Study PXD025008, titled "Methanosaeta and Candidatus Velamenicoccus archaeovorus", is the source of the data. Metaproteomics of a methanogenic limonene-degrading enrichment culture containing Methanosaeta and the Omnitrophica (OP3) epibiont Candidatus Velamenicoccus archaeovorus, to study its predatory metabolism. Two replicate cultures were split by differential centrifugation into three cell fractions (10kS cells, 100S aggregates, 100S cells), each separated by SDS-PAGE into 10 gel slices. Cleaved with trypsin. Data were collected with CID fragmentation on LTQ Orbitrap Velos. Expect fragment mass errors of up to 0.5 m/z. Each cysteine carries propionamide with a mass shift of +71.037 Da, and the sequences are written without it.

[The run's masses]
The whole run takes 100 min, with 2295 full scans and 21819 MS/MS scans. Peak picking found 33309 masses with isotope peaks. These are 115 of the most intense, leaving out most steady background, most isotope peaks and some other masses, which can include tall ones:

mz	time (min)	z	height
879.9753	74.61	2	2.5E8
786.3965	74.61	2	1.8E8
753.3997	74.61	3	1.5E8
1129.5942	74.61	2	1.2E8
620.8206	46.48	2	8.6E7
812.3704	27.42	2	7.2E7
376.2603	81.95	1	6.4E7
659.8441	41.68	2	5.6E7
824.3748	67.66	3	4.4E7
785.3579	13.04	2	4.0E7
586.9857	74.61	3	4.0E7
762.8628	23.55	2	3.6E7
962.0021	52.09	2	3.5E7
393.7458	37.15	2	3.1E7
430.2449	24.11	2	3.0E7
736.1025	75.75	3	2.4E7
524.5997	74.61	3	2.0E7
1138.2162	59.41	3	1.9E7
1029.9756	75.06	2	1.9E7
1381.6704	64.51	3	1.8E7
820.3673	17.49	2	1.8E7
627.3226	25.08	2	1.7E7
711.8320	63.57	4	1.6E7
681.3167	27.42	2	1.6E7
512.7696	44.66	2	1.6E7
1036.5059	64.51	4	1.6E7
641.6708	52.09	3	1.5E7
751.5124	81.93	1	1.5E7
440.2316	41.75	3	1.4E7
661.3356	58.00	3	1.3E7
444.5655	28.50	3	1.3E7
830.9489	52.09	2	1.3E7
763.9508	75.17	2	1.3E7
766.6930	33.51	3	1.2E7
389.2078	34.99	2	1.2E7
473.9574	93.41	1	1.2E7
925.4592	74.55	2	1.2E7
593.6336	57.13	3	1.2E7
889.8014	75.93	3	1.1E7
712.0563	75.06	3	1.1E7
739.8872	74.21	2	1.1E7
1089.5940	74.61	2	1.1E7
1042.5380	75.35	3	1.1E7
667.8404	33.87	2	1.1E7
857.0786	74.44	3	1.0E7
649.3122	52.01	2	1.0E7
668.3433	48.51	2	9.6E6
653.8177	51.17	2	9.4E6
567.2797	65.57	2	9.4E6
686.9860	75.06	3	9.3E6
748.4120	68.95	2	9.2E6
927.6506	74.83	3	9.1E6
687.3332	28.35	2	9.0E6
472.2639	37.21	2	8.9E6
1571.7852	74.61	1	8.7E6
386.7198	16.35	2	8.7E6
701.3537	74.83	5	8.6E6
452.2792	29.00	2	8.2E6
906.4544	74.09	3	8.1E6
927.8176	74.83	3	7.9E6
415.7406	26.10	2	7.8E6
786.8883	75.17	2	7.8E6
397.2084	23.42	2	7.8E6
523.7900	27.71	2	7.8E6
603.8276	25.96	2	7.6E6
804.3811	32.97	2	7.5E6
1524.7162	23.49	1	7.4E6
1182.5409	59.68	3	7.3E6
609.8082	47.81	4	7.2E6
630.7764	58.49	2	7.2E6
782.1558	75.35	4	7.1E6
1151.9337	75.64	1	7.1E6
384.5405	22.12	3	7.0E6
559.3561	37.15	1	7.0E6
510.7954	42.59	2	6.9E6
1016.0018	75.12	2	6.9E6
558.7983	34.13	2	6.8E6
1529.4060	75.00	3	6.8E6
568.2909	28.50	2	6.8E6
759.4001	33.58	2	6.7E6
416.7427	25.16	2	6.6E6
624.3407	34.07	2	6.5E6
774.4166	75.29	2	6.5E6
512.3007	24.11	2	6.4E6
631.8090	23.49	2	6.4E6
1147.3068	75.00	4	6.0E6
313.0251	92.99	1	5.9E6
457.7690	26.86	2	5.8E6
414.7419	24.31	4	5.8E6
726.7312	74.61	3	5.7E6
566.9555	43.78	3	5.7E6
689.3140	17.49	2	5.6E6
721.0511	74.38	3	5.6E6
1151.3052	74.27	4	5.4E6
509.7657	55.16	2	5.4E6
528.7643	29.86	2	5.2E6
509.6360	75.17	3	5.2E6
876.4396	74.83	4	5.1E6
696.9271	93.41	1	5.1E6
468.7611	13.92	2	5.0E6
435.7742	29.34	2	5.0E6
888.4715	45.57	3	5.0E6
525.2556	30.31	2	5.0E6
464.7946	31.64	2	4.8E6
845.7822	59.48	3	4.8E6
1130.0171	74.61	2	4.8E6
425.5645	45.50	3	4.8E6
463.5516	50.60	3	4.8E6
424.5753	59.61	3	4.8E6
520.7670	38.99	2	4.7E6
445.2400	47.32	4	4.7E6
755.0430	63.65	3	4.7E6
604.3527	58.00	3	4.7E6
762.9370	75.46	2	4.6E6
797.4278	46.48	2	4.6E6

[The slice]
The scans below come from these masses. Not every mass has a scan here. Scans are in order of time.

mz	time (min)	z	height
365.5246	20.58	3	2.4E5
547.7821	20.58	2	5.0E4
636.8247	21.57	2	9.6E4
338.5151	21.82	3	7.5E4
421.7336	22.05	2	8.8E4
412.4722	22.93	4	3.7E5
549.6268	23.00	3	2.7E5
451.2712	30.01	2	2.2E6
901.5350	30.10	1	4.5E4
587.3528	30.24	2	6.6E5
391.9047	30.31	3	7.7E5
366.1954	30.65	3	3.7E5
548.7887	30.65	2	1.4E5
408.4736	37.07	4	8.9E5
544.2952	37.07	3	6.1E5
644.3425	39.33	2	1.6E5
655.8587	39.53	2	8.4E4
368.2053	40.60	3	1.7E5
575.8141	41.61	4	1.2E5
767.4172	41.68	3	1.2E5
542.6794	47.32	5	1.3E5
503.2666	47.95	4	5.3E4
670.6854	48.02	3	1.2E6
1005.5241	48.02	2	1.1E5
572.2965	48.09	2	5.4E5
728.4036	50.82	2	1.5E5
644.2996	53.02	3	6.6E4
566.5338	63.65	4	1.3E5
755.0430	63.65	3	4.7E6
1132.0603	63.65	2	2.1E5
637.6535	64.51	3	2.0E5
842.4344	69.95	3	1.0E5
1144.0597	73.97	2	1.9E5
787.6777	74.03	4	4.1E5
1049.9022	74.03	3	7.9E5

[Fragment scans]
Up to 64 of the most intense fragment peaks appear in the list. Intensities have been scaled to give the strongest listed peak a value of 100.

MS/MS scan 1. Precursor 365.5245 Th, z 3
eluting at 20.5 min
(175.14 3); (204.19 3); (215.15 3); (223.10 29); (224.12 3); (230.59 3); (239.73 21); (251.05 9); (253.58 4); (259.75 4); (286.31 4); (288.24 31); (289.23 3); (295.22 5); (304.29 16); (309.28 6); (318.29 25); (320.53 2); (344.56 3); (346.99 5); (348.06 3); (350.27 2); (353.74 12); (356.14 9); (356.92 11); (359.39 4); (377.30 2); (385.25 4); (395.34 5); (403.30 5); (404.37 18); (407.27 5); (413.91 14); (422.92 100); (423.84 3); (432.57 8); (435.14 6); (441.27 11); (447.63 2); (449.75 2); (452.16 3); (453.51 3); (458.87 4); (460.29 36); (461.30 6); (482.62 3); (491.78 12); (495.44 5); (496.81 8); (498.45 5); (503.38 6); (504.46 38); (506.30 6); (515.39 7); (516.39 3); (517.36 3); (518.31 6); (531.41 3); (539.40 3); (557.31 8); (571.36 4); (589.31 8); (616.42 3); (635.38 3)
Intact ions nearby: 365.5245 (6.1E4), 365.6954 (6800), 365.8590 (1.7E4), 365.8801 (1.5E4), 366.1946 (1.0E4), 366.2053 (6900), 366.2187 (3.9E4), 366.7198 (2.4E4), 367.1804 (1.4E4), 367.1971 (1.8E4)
Leading candidate: SYRVEGDLR (prob. 99%)
Fragment matches:
175.14,y1+
223.10,a2+
251.05,b2+
288.24,y2+
318.29,b5++
385.25,y3-H2O+
403.30,y3+
404.37,b7++
407.27,b3+
413.91,y7-H2O++
422.92,y7++
460.29,y4+
461.30,y4+ M+1
504.46,y8++
506.30,b4+
589.31,y5+
635.38,b5+

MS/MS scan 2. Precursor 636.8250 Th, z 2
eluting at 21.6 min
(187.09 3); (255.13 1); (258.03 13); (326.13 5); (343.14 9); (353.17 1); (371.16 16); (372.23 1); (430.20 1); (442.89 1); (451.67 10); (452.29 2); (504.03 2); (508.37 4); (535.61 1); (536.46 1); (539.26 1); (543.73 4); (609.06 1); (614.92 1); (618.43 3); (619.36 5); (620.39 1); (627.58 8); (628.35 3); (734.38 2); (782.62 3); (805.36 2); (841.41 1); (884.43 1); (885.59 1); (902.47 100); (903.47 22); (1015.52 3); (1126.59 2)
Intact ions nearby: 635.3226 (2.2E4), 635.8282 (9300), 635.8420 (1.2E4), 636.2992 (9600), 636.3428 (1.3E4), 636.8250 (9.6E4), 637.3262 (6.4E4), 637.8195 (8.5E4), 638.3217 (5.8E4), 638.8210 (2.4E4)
Leading candidate: GEALPANTSEGVK (prob. 99%)
Fragment matches:
187.09,b2+
258.03,b3+
343.14,a4+
353.17,b4-H2O+
371.16,b4+
372.23,b4+ M+1
451.67,y9++
508.37,y10++
539.26,b6+
543.73,y11++
627.58,prec-H2O++
734.38,y7+
805.36,y8+
841.41,b9+
884.43,y9-H2O+
902.47,y9+
903.47,y9+ M+1
1015.52,y10+

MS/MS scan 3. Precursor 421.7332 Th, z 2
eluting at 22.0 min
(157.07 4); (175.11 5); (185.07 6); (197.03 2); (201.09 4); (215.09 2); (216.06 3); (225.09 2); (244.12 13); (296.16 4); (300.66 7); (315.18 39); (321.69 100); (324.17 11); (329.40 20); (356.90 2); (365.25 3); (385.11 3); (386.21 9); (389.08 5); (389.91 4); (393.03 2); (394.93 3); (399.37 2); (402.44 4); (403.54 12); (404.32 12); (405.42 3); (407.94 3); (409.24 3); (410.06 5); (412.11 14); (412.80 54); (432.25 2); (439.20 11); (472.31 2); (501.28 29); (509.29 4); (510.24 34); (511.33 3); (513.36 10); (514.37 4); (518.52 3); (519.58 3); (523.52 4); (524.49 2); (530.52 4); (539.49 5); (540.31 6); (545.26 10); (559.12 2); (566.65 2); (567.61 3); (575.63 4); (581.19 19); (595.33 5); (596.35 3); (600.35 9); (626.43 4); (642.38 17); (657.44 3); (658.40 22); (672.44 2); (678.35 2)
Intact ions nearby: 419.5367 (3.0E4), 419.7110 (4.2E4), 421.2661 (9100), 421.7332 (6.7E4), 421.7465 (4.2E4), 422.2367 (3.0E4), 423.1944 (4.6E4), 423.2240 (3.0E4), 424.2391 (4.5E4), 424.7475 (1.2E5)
Leading candidate: unknown

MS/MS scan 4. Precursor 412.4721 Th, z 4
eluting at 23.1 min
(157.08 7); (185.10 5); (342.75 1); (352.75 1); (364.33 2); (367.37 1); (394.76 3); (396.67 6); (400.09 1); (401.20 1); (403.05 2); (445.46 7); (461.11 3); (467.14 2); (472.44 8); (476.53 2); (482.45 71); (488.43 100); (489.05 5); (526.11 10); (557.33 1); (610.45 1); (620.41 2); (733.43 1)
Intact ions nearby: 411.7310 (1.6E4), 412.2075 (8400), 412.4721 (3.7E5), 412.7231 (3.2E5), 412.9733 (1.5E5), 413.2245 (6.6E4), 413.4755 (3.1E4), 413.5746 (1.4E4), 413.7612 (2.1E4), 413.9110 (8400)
Leading candidate: AIEDKM[Oxidation]PLLSEKEK (prob. 99%)
Fragment matches:
157.08,a2+
185.10,b2+
445.46,y11+++
472.44,y8++
482.45,y12-H2O+++
488.43,y12+++
526.11,y13+++

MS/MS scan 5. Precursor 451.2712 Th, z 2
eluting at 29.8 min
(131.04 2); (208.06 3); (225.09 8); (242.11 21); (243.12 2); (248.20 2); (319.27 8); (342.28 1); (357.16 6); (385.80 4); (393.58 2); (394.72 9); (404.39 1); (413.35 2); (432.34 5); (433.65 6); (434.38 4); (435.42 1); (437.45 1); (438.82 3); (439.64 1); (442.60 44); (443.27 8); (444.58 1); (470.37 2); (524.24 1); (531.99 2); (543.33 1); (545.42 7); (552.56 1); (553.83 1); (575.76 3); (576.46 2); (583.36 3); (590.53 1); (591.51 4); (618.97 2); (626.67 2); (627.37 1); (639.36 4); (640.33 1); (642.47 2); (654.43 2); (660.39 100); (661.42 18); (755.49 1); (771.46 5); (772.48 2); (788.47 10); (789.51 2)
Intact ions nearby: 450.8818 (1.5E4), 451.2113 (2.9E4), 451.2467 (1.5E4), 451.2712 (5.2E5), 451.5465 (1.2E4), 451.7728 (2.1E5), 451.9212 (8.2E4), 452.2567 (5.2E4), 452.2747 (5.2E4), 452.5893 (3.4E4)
Leading candidate: LQDLIATK (prob. 99%)
Fragment matches:
225.09,b2-NH3+
242.11,b2+
248.20,y2+
319.27,y3+
357.16,b3+
385.80,y7-H2O++
394.72,y7++
432.34,y4+
442.60,prec-H2O++
470.37,b4+
545.42,y5+
583.36,b5+
660.39,y6+
661.42,y6+ M+1
771.46,y7-NH3+
772.48,y7-NH3+ M+1
788.47,y7+
789.51,y7+ M+1

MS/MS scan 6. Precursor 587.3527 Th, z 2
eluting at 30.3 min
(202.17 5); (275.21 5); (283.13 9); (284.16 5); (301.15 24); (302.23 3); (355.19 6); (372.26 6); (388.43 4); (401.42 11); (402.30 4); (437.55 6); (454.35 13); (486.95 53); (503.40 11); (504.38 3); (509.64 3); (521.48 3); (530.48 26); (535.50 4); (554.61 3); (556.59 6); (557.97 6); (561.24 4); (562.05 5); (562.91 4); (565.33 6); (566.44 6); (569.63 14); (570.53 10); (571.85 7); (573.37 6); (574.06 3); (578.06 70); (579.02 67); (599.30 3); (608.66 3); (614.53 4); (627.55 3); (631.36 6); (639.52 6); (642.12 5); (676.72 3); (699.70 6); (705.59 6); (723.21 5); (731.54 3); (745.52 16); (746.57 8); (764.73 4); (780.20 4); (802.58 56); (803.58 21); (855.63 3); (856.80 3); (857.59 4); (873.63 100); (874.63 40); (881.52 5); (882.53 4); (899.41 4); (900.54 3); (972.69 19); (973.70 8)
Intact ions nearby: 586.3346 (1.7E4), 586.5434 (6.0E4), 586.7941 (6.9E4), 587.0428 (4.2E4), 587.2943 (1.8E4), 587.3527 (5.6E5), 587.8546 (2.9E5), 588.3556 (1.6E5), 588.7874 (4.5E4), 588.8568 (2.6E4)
Leading candidate: NSVAGPFIIKK (prob. 99%)
Fragment matches:
202.17,b2+
275.21,y2+
283.13,b3-H2O+
301.15,b3+
355.19,b4-NH3+
372.26,b4+
388.43,y3+
486.95,y9++
530.48,y10++
578.06,prec-H2O++
745.52,y6+
746.57,y6+ M+1
802.58,y7+
803.58,y7+ M+1
855.63,y8-H2O+
873.63,y8+
874.63,y8+ M+1
881.52,b9-H2O+
972.69,y9+
973.70,y9+ M+1

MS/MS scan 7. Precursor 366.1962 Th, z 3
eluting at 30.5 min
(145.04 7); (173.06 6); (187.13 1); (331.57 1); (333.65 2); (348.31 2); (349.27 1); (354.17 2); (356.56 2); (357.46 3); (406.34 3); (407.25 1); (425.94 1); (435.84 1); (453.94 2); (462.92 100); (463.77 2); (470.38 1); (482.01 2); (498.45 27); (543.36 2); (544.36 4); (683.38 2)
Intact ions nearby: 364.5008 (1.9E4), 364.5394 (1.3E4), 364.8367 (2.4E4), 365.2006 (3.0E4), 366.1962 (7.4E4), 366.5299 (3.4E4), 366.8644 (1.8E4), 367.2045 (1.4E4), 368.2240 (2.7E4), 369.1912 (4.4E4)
Leading candidate: TALKEFMEK (prob. 99%)
Fragment matches:
145.04,a2+
173.06,b2+
406.34,y6++
462.92,y7++
498.45,y8++
543.36,b5+
683.38,y5+

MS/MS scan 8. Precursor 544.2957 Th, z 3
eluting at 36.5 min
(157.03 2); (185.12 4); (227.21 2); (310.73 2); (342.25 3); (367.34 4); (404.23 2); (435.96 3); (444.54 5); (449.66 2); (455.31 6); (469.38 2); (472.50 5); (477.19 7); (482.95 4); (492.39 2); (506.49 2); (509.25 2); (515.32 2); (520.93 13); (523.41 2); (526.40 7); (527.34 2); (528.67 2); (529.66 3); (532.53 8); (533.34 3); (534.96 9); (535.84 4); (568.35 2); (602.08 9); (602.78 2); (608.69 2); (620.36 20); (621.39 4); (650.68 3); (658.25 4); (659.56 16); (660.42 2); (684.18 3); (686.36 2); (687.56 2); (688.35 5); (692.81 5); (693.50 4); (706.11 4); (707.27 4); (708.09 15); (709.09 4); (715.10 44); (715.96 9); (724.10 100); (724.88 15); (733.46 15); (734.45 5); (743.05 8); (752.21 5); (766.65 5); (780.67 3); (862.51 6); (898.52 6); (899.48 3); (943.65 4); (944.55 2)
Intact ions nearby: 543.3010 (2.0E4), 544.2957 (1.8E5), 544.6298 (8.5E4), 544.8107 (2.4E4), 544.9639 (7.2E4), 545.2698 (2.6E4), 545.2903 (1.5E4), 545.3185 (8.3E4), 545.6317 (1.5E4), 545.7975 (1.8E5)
Relative to scan 4, this peptide measures about 15.99 Da lighter. The peaks in common include that scan's b2+ and y8++. Shifted by that mass, divided by the ion's charge: scan 4's y13+++ to 520.93.
Leading candidate: AIEDKMPLLSEKEK (prob. 99%)
Fragment matches:
185.12,b2+
404.23,y3+
472.50,y8++
520.93,y13+++
602.08,y10++
620.36,y5+
621.39,y5+ M+1
659.56,y11++
688.35,b6+
715.10,y12-H2O++
724.10,y12++
733.46,y6+
734.45,y6+ M+1
743.05,b13++
780.67,y13++
898.52,b8+
899.48,b8+ M+1
943.65,y8+
944.55,y8+ M+1

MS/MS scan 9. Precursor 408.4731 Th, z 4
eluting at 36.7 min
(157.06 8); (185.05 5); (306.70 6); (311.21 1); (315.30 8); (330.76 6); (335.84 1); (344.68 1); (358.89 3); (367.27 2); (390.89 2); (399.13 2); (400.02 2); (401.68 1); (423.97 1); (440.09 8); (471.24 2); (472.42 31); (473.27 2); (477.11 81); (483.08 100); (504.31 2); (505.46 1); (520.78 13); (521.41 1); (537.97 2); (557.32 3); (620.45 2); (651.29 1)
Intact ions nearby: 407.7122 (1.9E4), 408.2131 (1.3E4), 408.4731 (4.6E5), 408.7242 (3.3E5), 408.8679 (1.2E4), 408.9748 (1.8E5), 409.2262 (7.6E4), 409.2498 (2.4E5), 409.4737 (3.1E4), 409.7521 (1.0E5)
The same neutral mass as scan 8, in a different charge state and at about the same time. The peaks in common include that scan's b2+, y8++ and y13+++.
Leading candidate: AIEDKMPLLSEKEK (prob. 99%)
Fragment matches:
157.06,a2+
185.05,b2+
315.30,y8+++
440.09,y11+++
472.42,y8++
477.11,y12-H2O+++
483.08,y12+++
520.78,y13+++
557.32,b5+

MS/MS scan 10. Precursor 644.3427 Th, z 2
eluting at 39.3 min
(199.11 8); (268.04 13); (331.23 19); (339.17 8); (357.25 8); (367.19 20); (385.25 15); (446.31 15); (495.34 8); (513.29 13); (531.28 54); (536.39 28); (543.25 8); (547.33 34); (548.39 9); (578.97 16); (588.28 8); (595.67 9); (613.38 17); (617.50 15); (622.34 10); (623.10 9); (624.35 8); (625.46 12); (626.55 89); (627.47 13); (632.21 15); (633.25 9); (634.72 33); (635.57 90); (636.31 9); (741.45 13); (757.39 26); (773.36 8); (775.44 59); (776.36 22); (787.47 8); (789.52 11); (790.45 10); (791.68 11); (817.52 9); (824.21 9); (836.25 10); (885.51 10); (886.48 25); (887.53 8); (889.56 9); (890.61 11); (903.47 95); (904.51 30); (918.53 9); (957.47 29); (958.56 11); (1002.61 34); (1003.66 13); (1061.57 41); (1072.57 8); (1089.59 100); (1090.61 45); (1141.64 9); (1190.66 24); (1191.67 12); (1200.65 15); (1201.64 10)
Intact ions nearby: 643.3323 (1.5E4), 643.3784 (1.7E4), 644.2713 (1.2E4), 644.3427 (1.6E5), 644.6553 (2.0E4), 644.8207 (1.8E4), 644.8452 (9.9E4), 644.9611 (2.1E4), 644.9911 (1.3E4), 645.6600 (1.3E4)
Leading candidate: PTSVQEVTDLAK (prob. 99%)
Fragment matches:
199.11,b2+
331.23,y3+
357.25,a4+
367.19,b4-H2O+
385.25,b4+
446.31,y4+
495.34,b5-H2O+
513.29,b5+
547.33,y5+
548.39,y5+ M+1
635.57,prec-H2O++
741.45,b7+
757.39,y7-H2O+
775.44,y7+
776.36,y7+ M+1
885.51,y8-H2O+
886.48,y8-NH3+
887.53,y8-NH3+ M+1
903.47,y8+
904.51,y8+ M+1
957.47,b9+
958.56,b9+ M+1
1002.61,y9+
1003.66,y9+ M+1
1072.57,y10-NH3+
1089.59,y10+
1090.61,y10+ M+1
1141.64,b11+
1190.66,y11+
1191.67,y11+ M+1

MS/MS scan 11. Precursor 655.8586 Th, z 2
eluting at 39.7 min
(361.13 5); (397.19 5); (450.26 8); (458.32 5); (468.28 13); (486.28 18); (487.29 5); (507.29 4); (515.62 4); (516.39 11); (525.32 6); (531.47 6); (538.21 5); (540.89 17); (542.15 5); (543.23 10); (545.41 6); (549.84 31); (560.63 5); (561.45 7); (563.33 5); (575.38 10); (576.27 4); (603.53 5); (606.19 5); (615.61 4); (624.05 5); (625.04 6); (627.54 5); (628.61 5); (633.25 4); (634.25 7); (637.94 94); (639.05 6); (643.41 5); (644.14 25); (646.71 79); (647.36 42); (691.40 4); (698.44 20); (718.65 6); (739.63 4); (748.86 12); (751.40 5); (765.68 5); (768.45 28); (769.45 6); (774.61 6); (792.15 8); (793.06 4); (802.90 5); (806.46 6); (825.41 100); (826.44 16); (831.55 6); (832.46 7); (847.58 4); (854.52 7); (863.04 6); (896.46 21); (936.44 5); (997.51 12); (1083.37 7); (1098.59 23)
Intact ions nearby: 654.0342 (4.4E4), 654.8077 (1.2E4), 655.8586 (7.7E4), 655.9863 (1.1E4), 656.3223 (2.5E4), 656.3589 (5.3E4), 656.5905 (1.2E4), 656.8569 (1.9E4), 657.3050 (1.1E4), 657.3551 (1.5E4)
Leading candidate: VLTTAGPYAYVR (prob. 99%)
Fragment matches:
397.19,b4-H2O+
458.32,a5+
468.28,b5-H2O+
486.28,b5+
487.29,b5+ M+1
525.32,b6-H2O+
540.89,y10-H2O++
543.23,b6+
549.84,y10++
646.71,prec-H2O++
751.40,y6-NH3+
768.45,y6+
769.45,y6+ M+1
825.41,y7+
826.44,y7+ M+1
896.46,y8+
997.51,y9+
1098.59,y10+

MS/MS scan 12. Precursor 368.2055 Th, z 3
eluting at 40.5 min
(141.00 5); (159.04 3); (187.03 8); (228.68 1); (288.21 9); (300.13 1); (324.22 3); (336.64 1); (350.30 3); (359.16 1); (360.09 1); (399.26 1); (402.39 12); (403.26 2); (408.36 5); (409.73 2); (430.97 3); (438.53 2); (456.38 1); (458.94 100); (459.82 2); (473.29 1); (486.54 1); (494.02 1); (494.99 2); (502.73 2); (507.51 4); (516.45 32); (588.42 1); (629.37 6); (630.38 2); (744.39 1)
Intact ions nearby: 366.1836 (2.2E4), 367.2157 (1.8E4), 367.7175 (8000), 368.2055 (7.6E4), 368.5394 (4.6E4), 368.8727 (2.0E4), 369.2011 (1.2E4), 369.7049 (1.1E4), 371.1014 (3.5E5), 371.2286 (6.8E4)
Leading candidate: ADIRPFDIR (prob. 99%)
Fragment matches:
159.04,a2+
187.03,b2+
288.21,y2+
324.22,y5++
402.39,y6++
408.36,b7++
458.94,y7++
507.51,y8-H2O++
516.45,y8++
629.37,y5-H2O+
630.38,y5-H2O+ M+1

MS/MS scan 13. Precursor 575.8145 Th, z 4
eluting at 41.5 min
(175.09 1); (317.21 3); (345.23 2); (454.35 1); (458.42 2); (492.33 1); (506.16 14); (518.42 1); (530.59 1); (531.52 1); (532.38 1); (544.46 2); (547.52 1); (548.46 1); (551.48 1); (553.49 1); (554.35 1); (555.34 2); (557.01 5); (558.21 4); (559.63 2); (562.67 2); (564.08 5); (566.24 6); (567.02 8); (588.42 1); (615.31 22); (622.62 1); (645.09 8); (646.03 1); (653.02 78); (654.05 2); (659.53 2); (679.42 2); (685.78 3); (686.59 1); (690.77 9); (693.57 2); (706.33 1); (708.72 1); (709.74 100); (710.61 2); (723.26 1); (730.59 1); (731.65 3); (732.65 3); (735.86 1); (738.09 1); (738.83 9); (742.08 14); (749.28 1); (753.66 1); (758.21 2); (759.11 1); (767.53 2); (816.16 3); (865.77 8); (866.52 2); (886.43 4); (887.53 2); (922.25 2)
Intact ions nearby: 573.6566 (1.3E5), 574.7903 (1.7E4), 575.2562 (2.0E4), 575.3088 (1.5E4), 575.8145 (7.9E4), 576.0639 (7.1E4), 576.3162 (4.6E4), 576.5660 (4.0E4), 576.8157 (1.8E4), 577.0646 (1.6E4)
Leading candidate: SSGILIVDVKPQKDAESDAISK (prob. 99%)
Fragment matches:
317.21,a4+
458.42,b5+
506.16,y14+++
544.46,y15+++
615.31,y17+++
645.09,y12++
653.02,y18+++
690.77,y19+++
709.74,y20+++
738.83,y21+++
816.16,y15++
865.77,y16++

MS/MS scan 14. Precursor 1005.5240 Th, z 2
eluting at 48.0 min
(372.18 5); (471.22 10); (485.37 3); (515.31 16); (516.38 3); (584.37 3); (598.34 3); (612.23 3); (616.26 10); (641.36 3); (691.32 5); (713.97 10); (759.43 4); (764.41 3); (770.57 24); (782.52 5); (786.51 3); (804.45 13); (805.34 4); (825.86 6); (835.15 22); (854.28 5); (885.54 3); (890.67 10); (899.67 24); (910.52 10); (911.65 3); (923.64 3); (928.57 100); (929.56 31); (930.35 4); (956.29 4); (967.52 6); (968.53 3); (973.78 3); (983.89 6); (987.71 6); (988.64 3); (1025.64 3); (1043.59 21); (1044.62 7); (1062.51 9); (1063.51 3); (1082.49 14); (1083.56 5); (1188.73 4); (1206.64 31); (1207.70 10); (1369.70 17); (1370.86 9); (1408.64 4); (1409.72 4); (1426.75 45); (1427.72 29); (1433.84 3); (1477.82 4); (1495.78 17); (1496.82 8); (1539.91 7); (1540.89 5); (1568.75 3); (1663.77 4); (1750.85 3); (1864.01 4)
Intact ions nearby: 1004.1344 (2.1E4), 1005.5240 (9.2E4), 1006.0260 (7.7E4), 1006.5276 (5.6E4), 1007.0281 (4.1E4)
Leading candidate: VIEEIGYYDPSKTPASLK (prob. 99%)
Fragment matches:
471.22,b4+
515.31,y5+
516.38,y5+ M+1
584.37,b5+
598.34,y6-H2O+
616.26,y6+
641.36,b6+
713.97,y13++
770.57,y14++
786.51,b7-H2O+
804.45,b7+
805.34,b7+ M+1
835.15,y15++
890.67,y16-H2O++
899.67,y16++
910.52,y9-H2O+
911.65,y9-H2O+ M+1
928.57,y9+
929.56,y9+ M+1
967.52,b8+
968.53,b8+ M+1
1025.64,y10-H2O+
1043.59,y10+
1044.62,y10+ M+1
1082.49,b9+
1083.56,b9+ M+1
1188.73,y11-H2O+
1206.64,y11+
1207.70,y11+ M+1
1369.70,y12+
1370.86,y12+ M+1
1408.64,y13-H2O+
1426.75,y13+
1427.72,y13+ M+1
1477.82,b13-H2O+
1495.78,b13+
1496.82,b13+ M+1
1539.91,y14+
1540.89,y14+ M+1
1663.77,b15+
1750.85,b16+
1864.01,b17+

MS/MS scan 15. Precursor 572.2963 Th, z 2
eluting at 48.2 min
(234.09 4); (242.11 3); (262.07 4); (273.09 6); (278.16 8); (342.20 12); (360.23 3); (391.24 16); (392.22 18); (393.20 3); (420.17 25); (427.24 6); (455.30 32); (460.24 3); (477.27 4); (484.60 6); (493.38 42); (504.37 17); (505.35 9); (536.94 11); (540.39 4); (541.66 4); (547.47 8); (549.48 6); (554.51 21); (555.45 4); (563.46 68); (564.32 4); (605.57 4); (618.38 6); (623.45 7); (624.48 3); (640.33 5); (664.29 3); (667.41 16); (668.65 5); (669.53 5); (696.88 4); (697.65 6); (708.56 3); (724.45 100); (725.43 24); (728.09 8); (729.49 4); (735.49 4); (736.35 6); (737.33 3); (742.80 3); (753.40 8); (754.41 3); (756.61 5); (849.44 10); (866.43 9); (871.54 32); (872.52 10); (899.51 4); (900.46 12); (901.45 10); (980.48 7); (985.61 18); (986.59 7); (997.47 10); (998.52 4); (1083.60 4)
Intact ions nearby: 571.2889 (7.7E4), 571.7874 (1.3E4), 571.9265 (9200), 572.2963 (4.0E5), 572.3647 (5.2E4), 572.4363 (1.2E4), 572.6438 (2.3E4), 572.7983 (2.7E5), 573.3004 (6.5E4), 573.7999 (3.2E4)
Leading candidate: ASNFGYIIMK (prob. 99%)
Fragment matches:
273.09,b3+
278.16,y2+
391.24,y3+
392.22,a4+
420.17,b4+
460.24,b5-NH3+
477.27,b5+
493.38,y8++
504.37,y4+
536.94,y9++
563.46,prec-H2O++
640.33,b6+
667.41,y5+
724.45,y6+
725.43,y6+ M+1
736.35,b7-NH3+
737.33,b7-NH3+ M+1
753.40,b7+
754.41,b7+ M+1
849.44,b8-NH3+
866.43,b8+
871.54,y7+
872.52,y7+ M+1
980.48,b9-NH3+
985.61,y8+
986.59,y8+ M+1
997.47,b9+
998.52,b9+ M+1

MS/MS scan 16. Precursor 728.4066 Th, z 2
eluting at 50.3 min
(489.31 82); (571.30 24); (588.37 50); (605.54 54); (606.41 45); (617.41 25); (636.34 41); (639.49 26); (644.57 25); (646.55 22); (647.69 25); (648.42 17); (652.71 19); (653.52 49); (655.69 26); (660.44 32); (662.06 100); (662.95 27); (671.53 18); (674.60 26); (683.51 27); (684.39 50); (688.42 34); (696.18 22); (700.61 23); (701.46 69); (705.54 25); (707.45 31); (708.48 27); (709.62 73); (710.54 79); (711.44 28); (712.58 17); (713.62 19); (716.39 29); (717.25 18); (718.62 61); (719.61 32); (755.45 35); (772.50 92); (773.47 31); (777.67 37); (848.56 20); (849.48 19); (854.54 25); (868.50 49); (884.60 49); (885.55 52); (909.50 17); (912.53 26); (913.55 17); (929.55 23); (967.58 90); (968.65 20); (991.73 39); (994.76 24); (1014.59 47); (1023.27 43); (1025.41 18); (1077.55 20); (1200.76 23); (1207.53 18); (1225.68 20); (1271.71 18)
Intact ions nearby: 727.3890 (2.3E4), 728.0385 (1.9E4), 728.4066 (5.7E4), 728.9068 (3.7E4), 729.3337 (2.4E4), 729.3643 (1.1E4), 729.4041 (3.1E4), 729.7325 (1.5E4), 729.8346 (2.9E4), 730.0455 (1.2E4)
Leading candidate: ALAGEEIAIVNVEK (prob. 99%)
Fragment matches:
489.31,y4+
571.30,b6+
588.37,y5+
636.34,y12++
684.39,b7+
701.46,y6+
755.45,b8+
772.50,y7+
773.47,y7+ M+1
868.50,b9+
885.55,y8+
967.58,b10+
968.65,b10+ M+1
1014.59,y9+
1200.76,y11+
1271.71,y12+

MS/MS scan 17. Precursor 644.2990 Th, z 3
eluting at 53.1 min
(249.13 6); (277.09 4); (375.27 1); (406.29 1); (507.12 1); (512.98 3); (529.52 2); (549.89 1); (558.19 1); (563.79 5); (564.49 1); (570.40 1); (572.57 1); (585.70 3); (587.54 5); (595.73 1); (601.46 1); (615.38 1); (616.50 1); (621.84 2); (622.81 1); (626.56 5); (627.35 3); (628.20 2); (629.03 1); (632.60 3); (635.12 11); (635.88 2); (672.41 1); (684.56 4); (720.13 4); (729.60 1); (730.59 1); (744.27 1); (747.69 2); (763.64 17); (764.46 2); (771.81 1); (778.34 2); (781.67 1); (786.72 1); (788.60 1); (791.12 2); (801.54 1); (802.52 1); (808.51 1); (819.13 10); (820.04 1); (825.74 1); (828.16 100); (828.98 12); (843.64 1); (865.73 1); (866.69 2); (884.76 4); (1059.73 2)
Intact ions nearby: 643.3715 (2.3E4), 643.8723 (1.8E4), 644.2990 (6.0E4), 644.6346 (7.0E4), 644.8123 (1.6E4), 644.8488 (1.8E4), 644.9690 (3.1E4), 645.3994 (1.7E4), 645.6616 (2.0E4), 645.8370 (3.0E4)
Leading candidate: YIESADFYAFKEEYR (prob. 90%)
Fragment matches:
249.13,a2+
277.09,b2+
684.56,y10++
720.13,y11++
763.64,y12++
819.13,y13-H2O++
828.16,y13++
884.76,y14++

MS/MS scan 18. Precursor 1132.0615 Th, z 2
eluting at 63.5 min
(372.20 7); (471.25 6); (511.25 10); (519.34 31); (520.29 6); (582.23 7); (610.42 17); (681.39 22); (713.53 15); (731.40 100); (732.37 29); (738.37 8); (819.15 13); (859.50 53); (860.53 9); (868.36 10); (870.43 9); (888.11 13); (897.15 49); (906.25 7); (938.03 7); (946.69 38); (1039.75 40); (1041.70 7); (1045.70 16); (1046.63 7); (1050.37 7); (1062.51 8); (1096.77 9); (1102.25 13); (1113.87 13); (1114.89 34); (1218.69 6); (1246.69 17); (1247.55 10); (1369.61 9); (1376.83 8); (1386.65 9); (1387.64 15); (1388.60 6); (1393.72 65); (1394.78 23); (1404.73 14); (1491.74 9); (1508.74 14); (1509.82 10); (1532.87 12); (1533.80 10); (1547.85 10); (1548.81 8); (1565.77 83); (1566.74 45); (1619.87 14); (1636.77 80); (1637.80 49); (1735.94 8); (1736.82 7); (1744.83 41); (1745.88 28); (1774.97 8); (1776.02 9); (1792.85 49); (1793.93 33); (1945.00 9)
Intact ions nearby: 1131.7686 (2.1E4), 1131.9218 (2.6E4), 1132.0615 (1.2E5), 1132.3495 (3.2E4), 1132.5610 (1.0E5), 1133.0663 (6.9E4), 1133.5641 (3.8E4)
Leading candidate: ANWVGVAGDFNSWKPDSLTAK (prob. 99%)
Fragment matches:
372.20,b3+
471.25,b4+
511.25,b5-NH3+
519.34,y5+
520.29,y5+ M+1
610.42,b6-NH3+
681.39,b7-NH3+
731.40,y7+
732.37,y7+ M+1
738.37,b8-NH3+
819.15,y15++
859.50,y8+
860.53,y8+ M+1
868.36,y16++
870.43,b9+
888.11,y17-H2O++
897.15,y17++
946.69,y18++
1039.75,y19++
1045.70,y9+
1046.63,y9+ M+1
1096.77,y20++
1218.69,b12+
1246.69,y11+
1247.55,y11+ M+1
1386.65,b13-H2O+
1387.64,b13-NH3+
1388.60,b13-NH3+ M+1
1393.72,y12+
1394.78,y12+ M+1
1404.73,b13+
1491.74,y13-NH3+
1508.74,y13+
1509.82,y13+ M+1
1532.87,b14+
1533.80,b14+ M+1
1547.85,y14-H2O+
1565.77,y14+
1566.74,y14+ M+1
1619.87,y15-NH3+
1636.77,y15+
1637.80,y15+ M+1
1735.94,y16+
1736.82,y16+ M+1
1744.83,b16+
1745.88,b16+ M+1
1774.97,y17-H2O+
1776.02,y17-H2O+ M+1
1792.85,y17+
1793.93,y17+ M+1
1945.00,b18+

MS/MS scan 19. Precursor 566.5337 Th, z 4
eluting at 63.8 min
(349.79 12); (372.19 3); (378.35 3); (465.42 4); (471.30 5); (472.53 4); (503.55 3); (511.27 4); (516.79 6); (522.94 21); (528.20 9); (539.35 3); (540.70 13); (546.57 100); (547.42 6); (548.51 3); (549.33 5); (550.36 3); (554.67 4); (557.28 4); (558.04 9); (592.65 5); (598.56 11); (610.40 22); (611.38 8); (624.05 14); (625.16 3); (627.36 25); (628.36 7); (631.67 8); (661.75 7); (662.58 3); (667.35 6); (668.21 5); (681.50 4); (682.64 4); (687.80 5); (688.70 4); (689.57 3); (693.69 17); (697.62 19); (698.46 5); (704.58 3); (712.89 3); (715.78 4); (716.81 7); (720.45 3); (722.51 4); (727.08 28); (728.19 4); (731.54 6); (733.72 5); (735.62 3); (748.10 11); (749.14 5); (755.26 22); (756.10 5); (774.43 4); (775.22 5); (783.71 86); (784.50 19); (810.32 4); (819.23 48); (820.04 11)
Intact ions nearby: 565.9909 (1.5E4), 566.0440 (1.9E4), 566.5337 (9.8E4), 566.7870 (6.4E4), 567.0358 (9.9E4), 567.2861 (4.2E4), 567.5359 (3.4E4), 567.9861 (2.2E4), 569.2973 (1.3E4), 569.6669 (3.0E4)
The same neutral mass as scan 18, at another charge and at about the same time. The peaks in common include scan 18's b3+, b4+ and y15++.
Leading candidate: ANWVGVAGDFNSWKPDSLTAK (prob. 99%)
Fragment matches:
349.79,b7++
372.19,b3+
471.30,b4+
528.20,b5+
546.57,y15+++
598.56,y17+++
624.05,y11++
627.36,b6+
628.36,b6+ M+1
693.69,y19+++ or b13-H2O++
697.62,y12++
755.26,b8+
756.10,b8+ M+1
783.71,y14++
819.23,y15++

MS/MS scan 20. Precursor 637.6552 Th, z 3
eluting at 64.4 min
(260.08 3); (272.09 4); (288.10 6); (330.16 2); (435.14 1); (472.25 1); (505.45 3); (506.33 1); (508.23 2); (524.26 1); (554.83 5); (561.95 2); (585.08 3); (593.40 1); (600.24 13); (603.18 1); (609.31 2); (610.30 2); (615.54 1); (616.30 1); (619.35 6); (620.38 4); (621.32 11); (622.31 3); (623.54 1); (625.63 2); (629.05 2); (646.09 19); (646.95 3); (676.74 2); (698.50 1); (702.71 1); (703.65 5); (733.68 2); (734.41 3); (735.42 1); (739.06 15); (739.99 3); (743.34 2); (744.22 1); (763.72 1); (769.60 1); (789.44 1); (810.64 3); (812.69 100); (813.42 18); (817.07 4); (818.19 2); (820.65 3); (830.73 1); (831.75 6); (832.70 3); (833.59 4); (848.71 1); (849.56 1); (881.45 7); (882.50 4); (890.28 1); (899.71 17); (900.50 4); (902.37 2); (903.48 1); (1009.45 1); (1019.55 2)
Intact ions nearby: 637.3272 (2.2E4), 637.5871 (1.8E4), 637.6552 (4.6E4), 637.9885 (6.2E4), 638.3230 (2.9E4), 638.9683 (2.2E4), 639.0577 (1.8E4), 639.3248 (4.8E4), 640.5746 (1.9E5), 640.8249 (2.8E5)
Leading candidate: ICFADPALKFDFAEPR (prob. 99%)
Fragment matches:
260.08,a2+
272.09,y2+
288.10,b2+
505.45,y8++
600.24,y15+++
619.35,y5+
621.32,b5+
622.31,b5+ M+1
646.09,y11++
703.65,y12++
734.41,y6+
735.42,y6+ M+1
739.06,y13++
812.69,y14++
820.65,b14++
881.45,y7+
882.50,y7+ M+1
899.71,y15++
902.37,b8+
903.48,b8+ M+1

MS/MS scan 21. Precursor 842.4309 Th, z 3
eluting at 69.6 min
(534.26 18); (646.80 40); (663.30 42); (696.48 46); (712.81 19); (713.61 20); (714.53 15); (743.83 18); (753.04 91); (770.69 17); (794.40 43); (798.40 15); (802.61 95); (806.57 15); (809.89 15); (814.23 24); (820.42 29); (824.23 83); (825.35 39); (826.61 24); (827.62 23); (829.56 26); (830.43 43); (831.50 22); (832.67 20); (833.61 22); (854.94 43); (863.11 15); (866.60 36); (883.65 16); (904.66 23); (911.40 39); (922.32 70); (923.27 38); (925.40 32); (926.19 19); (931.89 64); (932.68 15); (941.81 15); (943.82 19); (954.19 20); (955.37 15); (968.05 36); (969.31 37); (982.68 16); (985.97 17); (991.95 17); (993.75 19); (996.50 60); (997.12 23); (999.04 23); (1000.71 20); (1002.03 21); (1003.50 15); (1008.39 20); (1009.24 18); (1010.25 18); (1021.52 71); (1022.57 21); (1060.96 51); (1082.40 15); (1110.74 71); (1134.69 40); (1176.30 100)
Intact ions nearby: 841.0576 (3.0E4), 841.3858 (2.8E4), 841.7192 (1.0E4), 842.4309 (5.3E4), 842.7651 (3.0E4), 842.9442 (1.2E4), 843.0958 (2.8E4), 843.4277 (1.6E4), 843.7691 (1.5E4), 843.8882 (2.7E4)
Leading candidate: SRPVAAVGPEEQAVLVQMEEVMR (prob. 99%)
Fragment matches:
534.26,y4+
646.80,b13++
663.30,y5+
696.48,b14++
753.04,b15++
794.40,y6+
802.61,b16++
866.60,b17++
922.32,y7+
923.27,y7+ M+1
931.89,b18++
996.50,b19++
1003.50,y8-H2O+
1021.52,y8+
1022.57,y8+ M+1
1060.96,b20++
1110.74,b21++
1134.69,y9+
1176.30,b22++

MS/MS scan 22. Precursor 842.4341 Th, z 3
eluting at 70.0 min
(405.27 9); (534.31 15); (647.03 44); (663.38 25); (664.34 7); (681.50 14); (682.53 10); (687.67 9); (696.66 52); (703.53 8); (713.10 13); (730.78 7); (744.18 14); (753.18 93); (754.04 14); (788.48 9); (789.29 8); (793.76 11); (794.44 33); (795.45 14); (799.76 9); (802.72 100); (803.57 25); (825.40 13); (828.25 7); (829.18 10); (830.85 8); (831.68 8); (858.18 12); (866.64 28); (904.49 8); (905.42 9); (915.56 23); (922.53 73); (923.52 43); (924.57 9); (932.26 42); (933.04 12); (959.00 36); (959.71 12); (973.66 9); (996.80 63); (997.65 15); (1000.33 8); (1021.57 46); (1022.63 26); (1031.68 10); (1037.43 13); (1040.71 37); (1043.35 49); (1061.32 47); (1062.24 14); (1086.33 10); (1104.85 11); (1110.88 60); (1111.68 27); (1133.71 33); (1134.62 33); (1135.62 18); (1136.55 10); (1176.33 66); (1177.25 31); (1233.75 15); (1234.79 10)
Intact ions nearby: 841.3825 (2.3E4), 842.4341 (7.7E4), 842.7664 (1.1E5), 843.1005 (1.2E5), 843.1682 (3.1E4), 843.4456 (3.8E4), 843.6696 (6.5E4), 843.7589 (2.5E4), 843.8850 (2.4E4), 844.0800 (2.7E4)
The same precursor as scan 21 and at about the same time. Recurring here: that scan's b21++, b22++, y4+, y5+, y6+, y7+, y8+ and y9+.
Leading candidate: SRPVAAVGPEEQAVLVQMEEVMR (prob. 99%)
Fragment matches:
405.27,y3+
534.31,y4+
647.03,b13++
663.38,y5+
664.34,y5+ M+1
681.50,b7+
687.67,b14-H2O++
696.66,b14++
744.18,b15-H2O++
753.18,b15++
794.44,y6+
795.45,y6+ M+1
802.72,b16++
866.64,b17++
904.49,y7-H2O+
905.42,y7-NH3+
922.53,y7+
923.52,y7+ M+1
932.26,b18++
996.80,b19++
1021.57,y8+
1022.63,y8+ M+1
1043.35,y19++
1061.32,b20++
1110.88,b21++
1134.62,y9+
1135.62,y9+ M+1
1176.33,b22++
1233.75,y10+
1234.79,y10+ M+1

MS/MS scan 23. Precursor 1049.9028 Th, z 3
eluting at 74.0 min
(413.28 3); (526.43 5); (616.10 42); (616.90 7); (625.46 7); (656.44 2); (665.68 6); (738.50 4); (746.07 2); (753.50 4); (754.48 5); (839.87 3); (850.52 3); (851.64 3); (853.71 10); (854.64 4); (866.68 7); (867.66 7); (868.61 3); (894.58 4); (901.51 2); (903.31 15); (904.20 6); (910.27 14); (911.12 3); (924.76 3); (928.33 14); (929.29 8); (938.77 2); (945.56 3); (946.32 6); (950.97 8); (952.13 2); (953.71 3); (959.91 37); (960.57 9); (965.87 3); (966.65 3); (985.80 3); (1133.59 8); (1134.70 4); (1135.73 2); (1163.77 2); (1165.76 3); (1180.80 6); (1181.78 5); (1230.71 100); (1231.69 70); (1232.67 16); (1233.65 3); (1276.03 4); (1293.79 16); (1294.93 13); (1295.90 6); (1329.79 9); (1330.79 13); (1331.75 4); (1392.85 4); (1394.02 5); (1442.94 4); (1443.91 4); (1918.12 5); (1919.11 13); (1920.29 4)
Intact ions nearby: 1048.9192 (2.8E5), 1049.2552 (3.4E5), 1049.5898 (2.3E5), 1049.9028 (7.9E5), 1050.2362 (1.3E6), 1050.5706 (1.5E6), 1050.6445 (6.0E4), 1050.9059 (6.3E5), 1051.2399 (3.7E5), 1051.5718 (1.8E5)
Leading candidate: ELGKPISVQEVIPSDIIVPPADLSFQEAR (prob. 90%)
Fragment matches:
616.10,y11++
850.52,y7+
853.71,b16++
910.27,b17++
928.33,y17++
959.91,b18++
1133.59,y10+
1134.70,y10+ M+1
1163.77,b11-NH3+
1180.80,b11+
1181.78,b11+ M+1
1230.71,y11+
1231.69,y11+ M+1
1293.79,b12+
1294.93,b12+ M+1
1329.79,y12+
1918.12,b18+

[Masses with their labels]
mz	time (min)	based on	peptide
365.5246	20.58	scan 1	SYRVEGDLR
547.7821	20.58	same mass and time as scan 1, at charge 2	SYRVEGDLR
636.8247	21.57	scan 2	GEALPANTSEGVK
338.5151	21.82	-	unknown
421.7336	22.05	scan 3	unknown
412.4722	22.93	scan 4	AIEDKM[Oxidation]PLLSEKEK
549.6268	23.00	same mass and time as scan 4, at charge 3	AIEDKM[Oxidation]PLLSEKEK
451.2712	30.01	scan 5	LQDLIATK
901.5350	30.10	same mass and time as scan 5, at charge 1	LQDLIATK
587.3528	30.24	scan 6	NSVAGPFIIKK
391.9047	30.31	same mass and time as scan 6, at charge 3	NSVAGPFIIKK
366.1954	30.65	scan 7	TALKEFMEK
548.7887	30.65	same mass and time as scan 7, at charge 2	TALKEFMEK
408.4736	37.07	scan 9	AIEDKMPLLSEKEK
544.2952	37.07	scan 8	AIEDKMPLLSEKEK
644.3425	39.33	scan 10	PTSVQEVTDLAK
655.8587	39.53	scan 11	VLTTAGPYAYVR
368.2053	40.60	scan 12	ADIRPFDIR
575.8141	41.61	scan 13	SSGILIVDVKPQKDAESDAISK
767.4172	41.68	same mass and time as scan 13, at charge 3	SSGILIVDVKPQKDAESDAISK
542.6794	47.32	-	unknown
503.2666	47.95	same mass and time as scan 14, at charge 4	VIEEIGYYDPSKTPASLK
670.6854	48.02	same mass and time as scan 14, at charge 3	VIEEIGYYDPSKTPASLK
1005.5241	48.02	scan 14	VIEEIGYYDPSKTPASLK
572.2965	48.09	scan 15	ASNFGYIIMK
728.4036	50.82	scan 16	ALAGEEIAIVNVEK
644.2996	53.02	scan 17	YIESADFYAFKEEYR
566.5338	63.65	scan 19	ANWVGVAGDFNSWKPDSLTAK
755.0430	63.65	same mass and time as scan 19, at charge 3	ANWVGVAGDFNSWKPDSLTAK
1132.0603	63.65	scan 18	ANWVGVAGDFNSWKPDSLTAK
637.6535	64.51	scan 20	ICFADPALKFDFAEPR
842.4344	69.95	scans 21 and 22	SRPVAAVGPEEQAVLVQMEEVMR
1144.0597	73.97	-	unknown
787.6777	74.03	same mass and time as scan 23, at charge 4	ELGKPISVQEVIPSDIIVPPADLSFQEAR
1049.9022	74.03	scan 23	ELGKPISVQEVIPSDIIVPPADLSFQEAR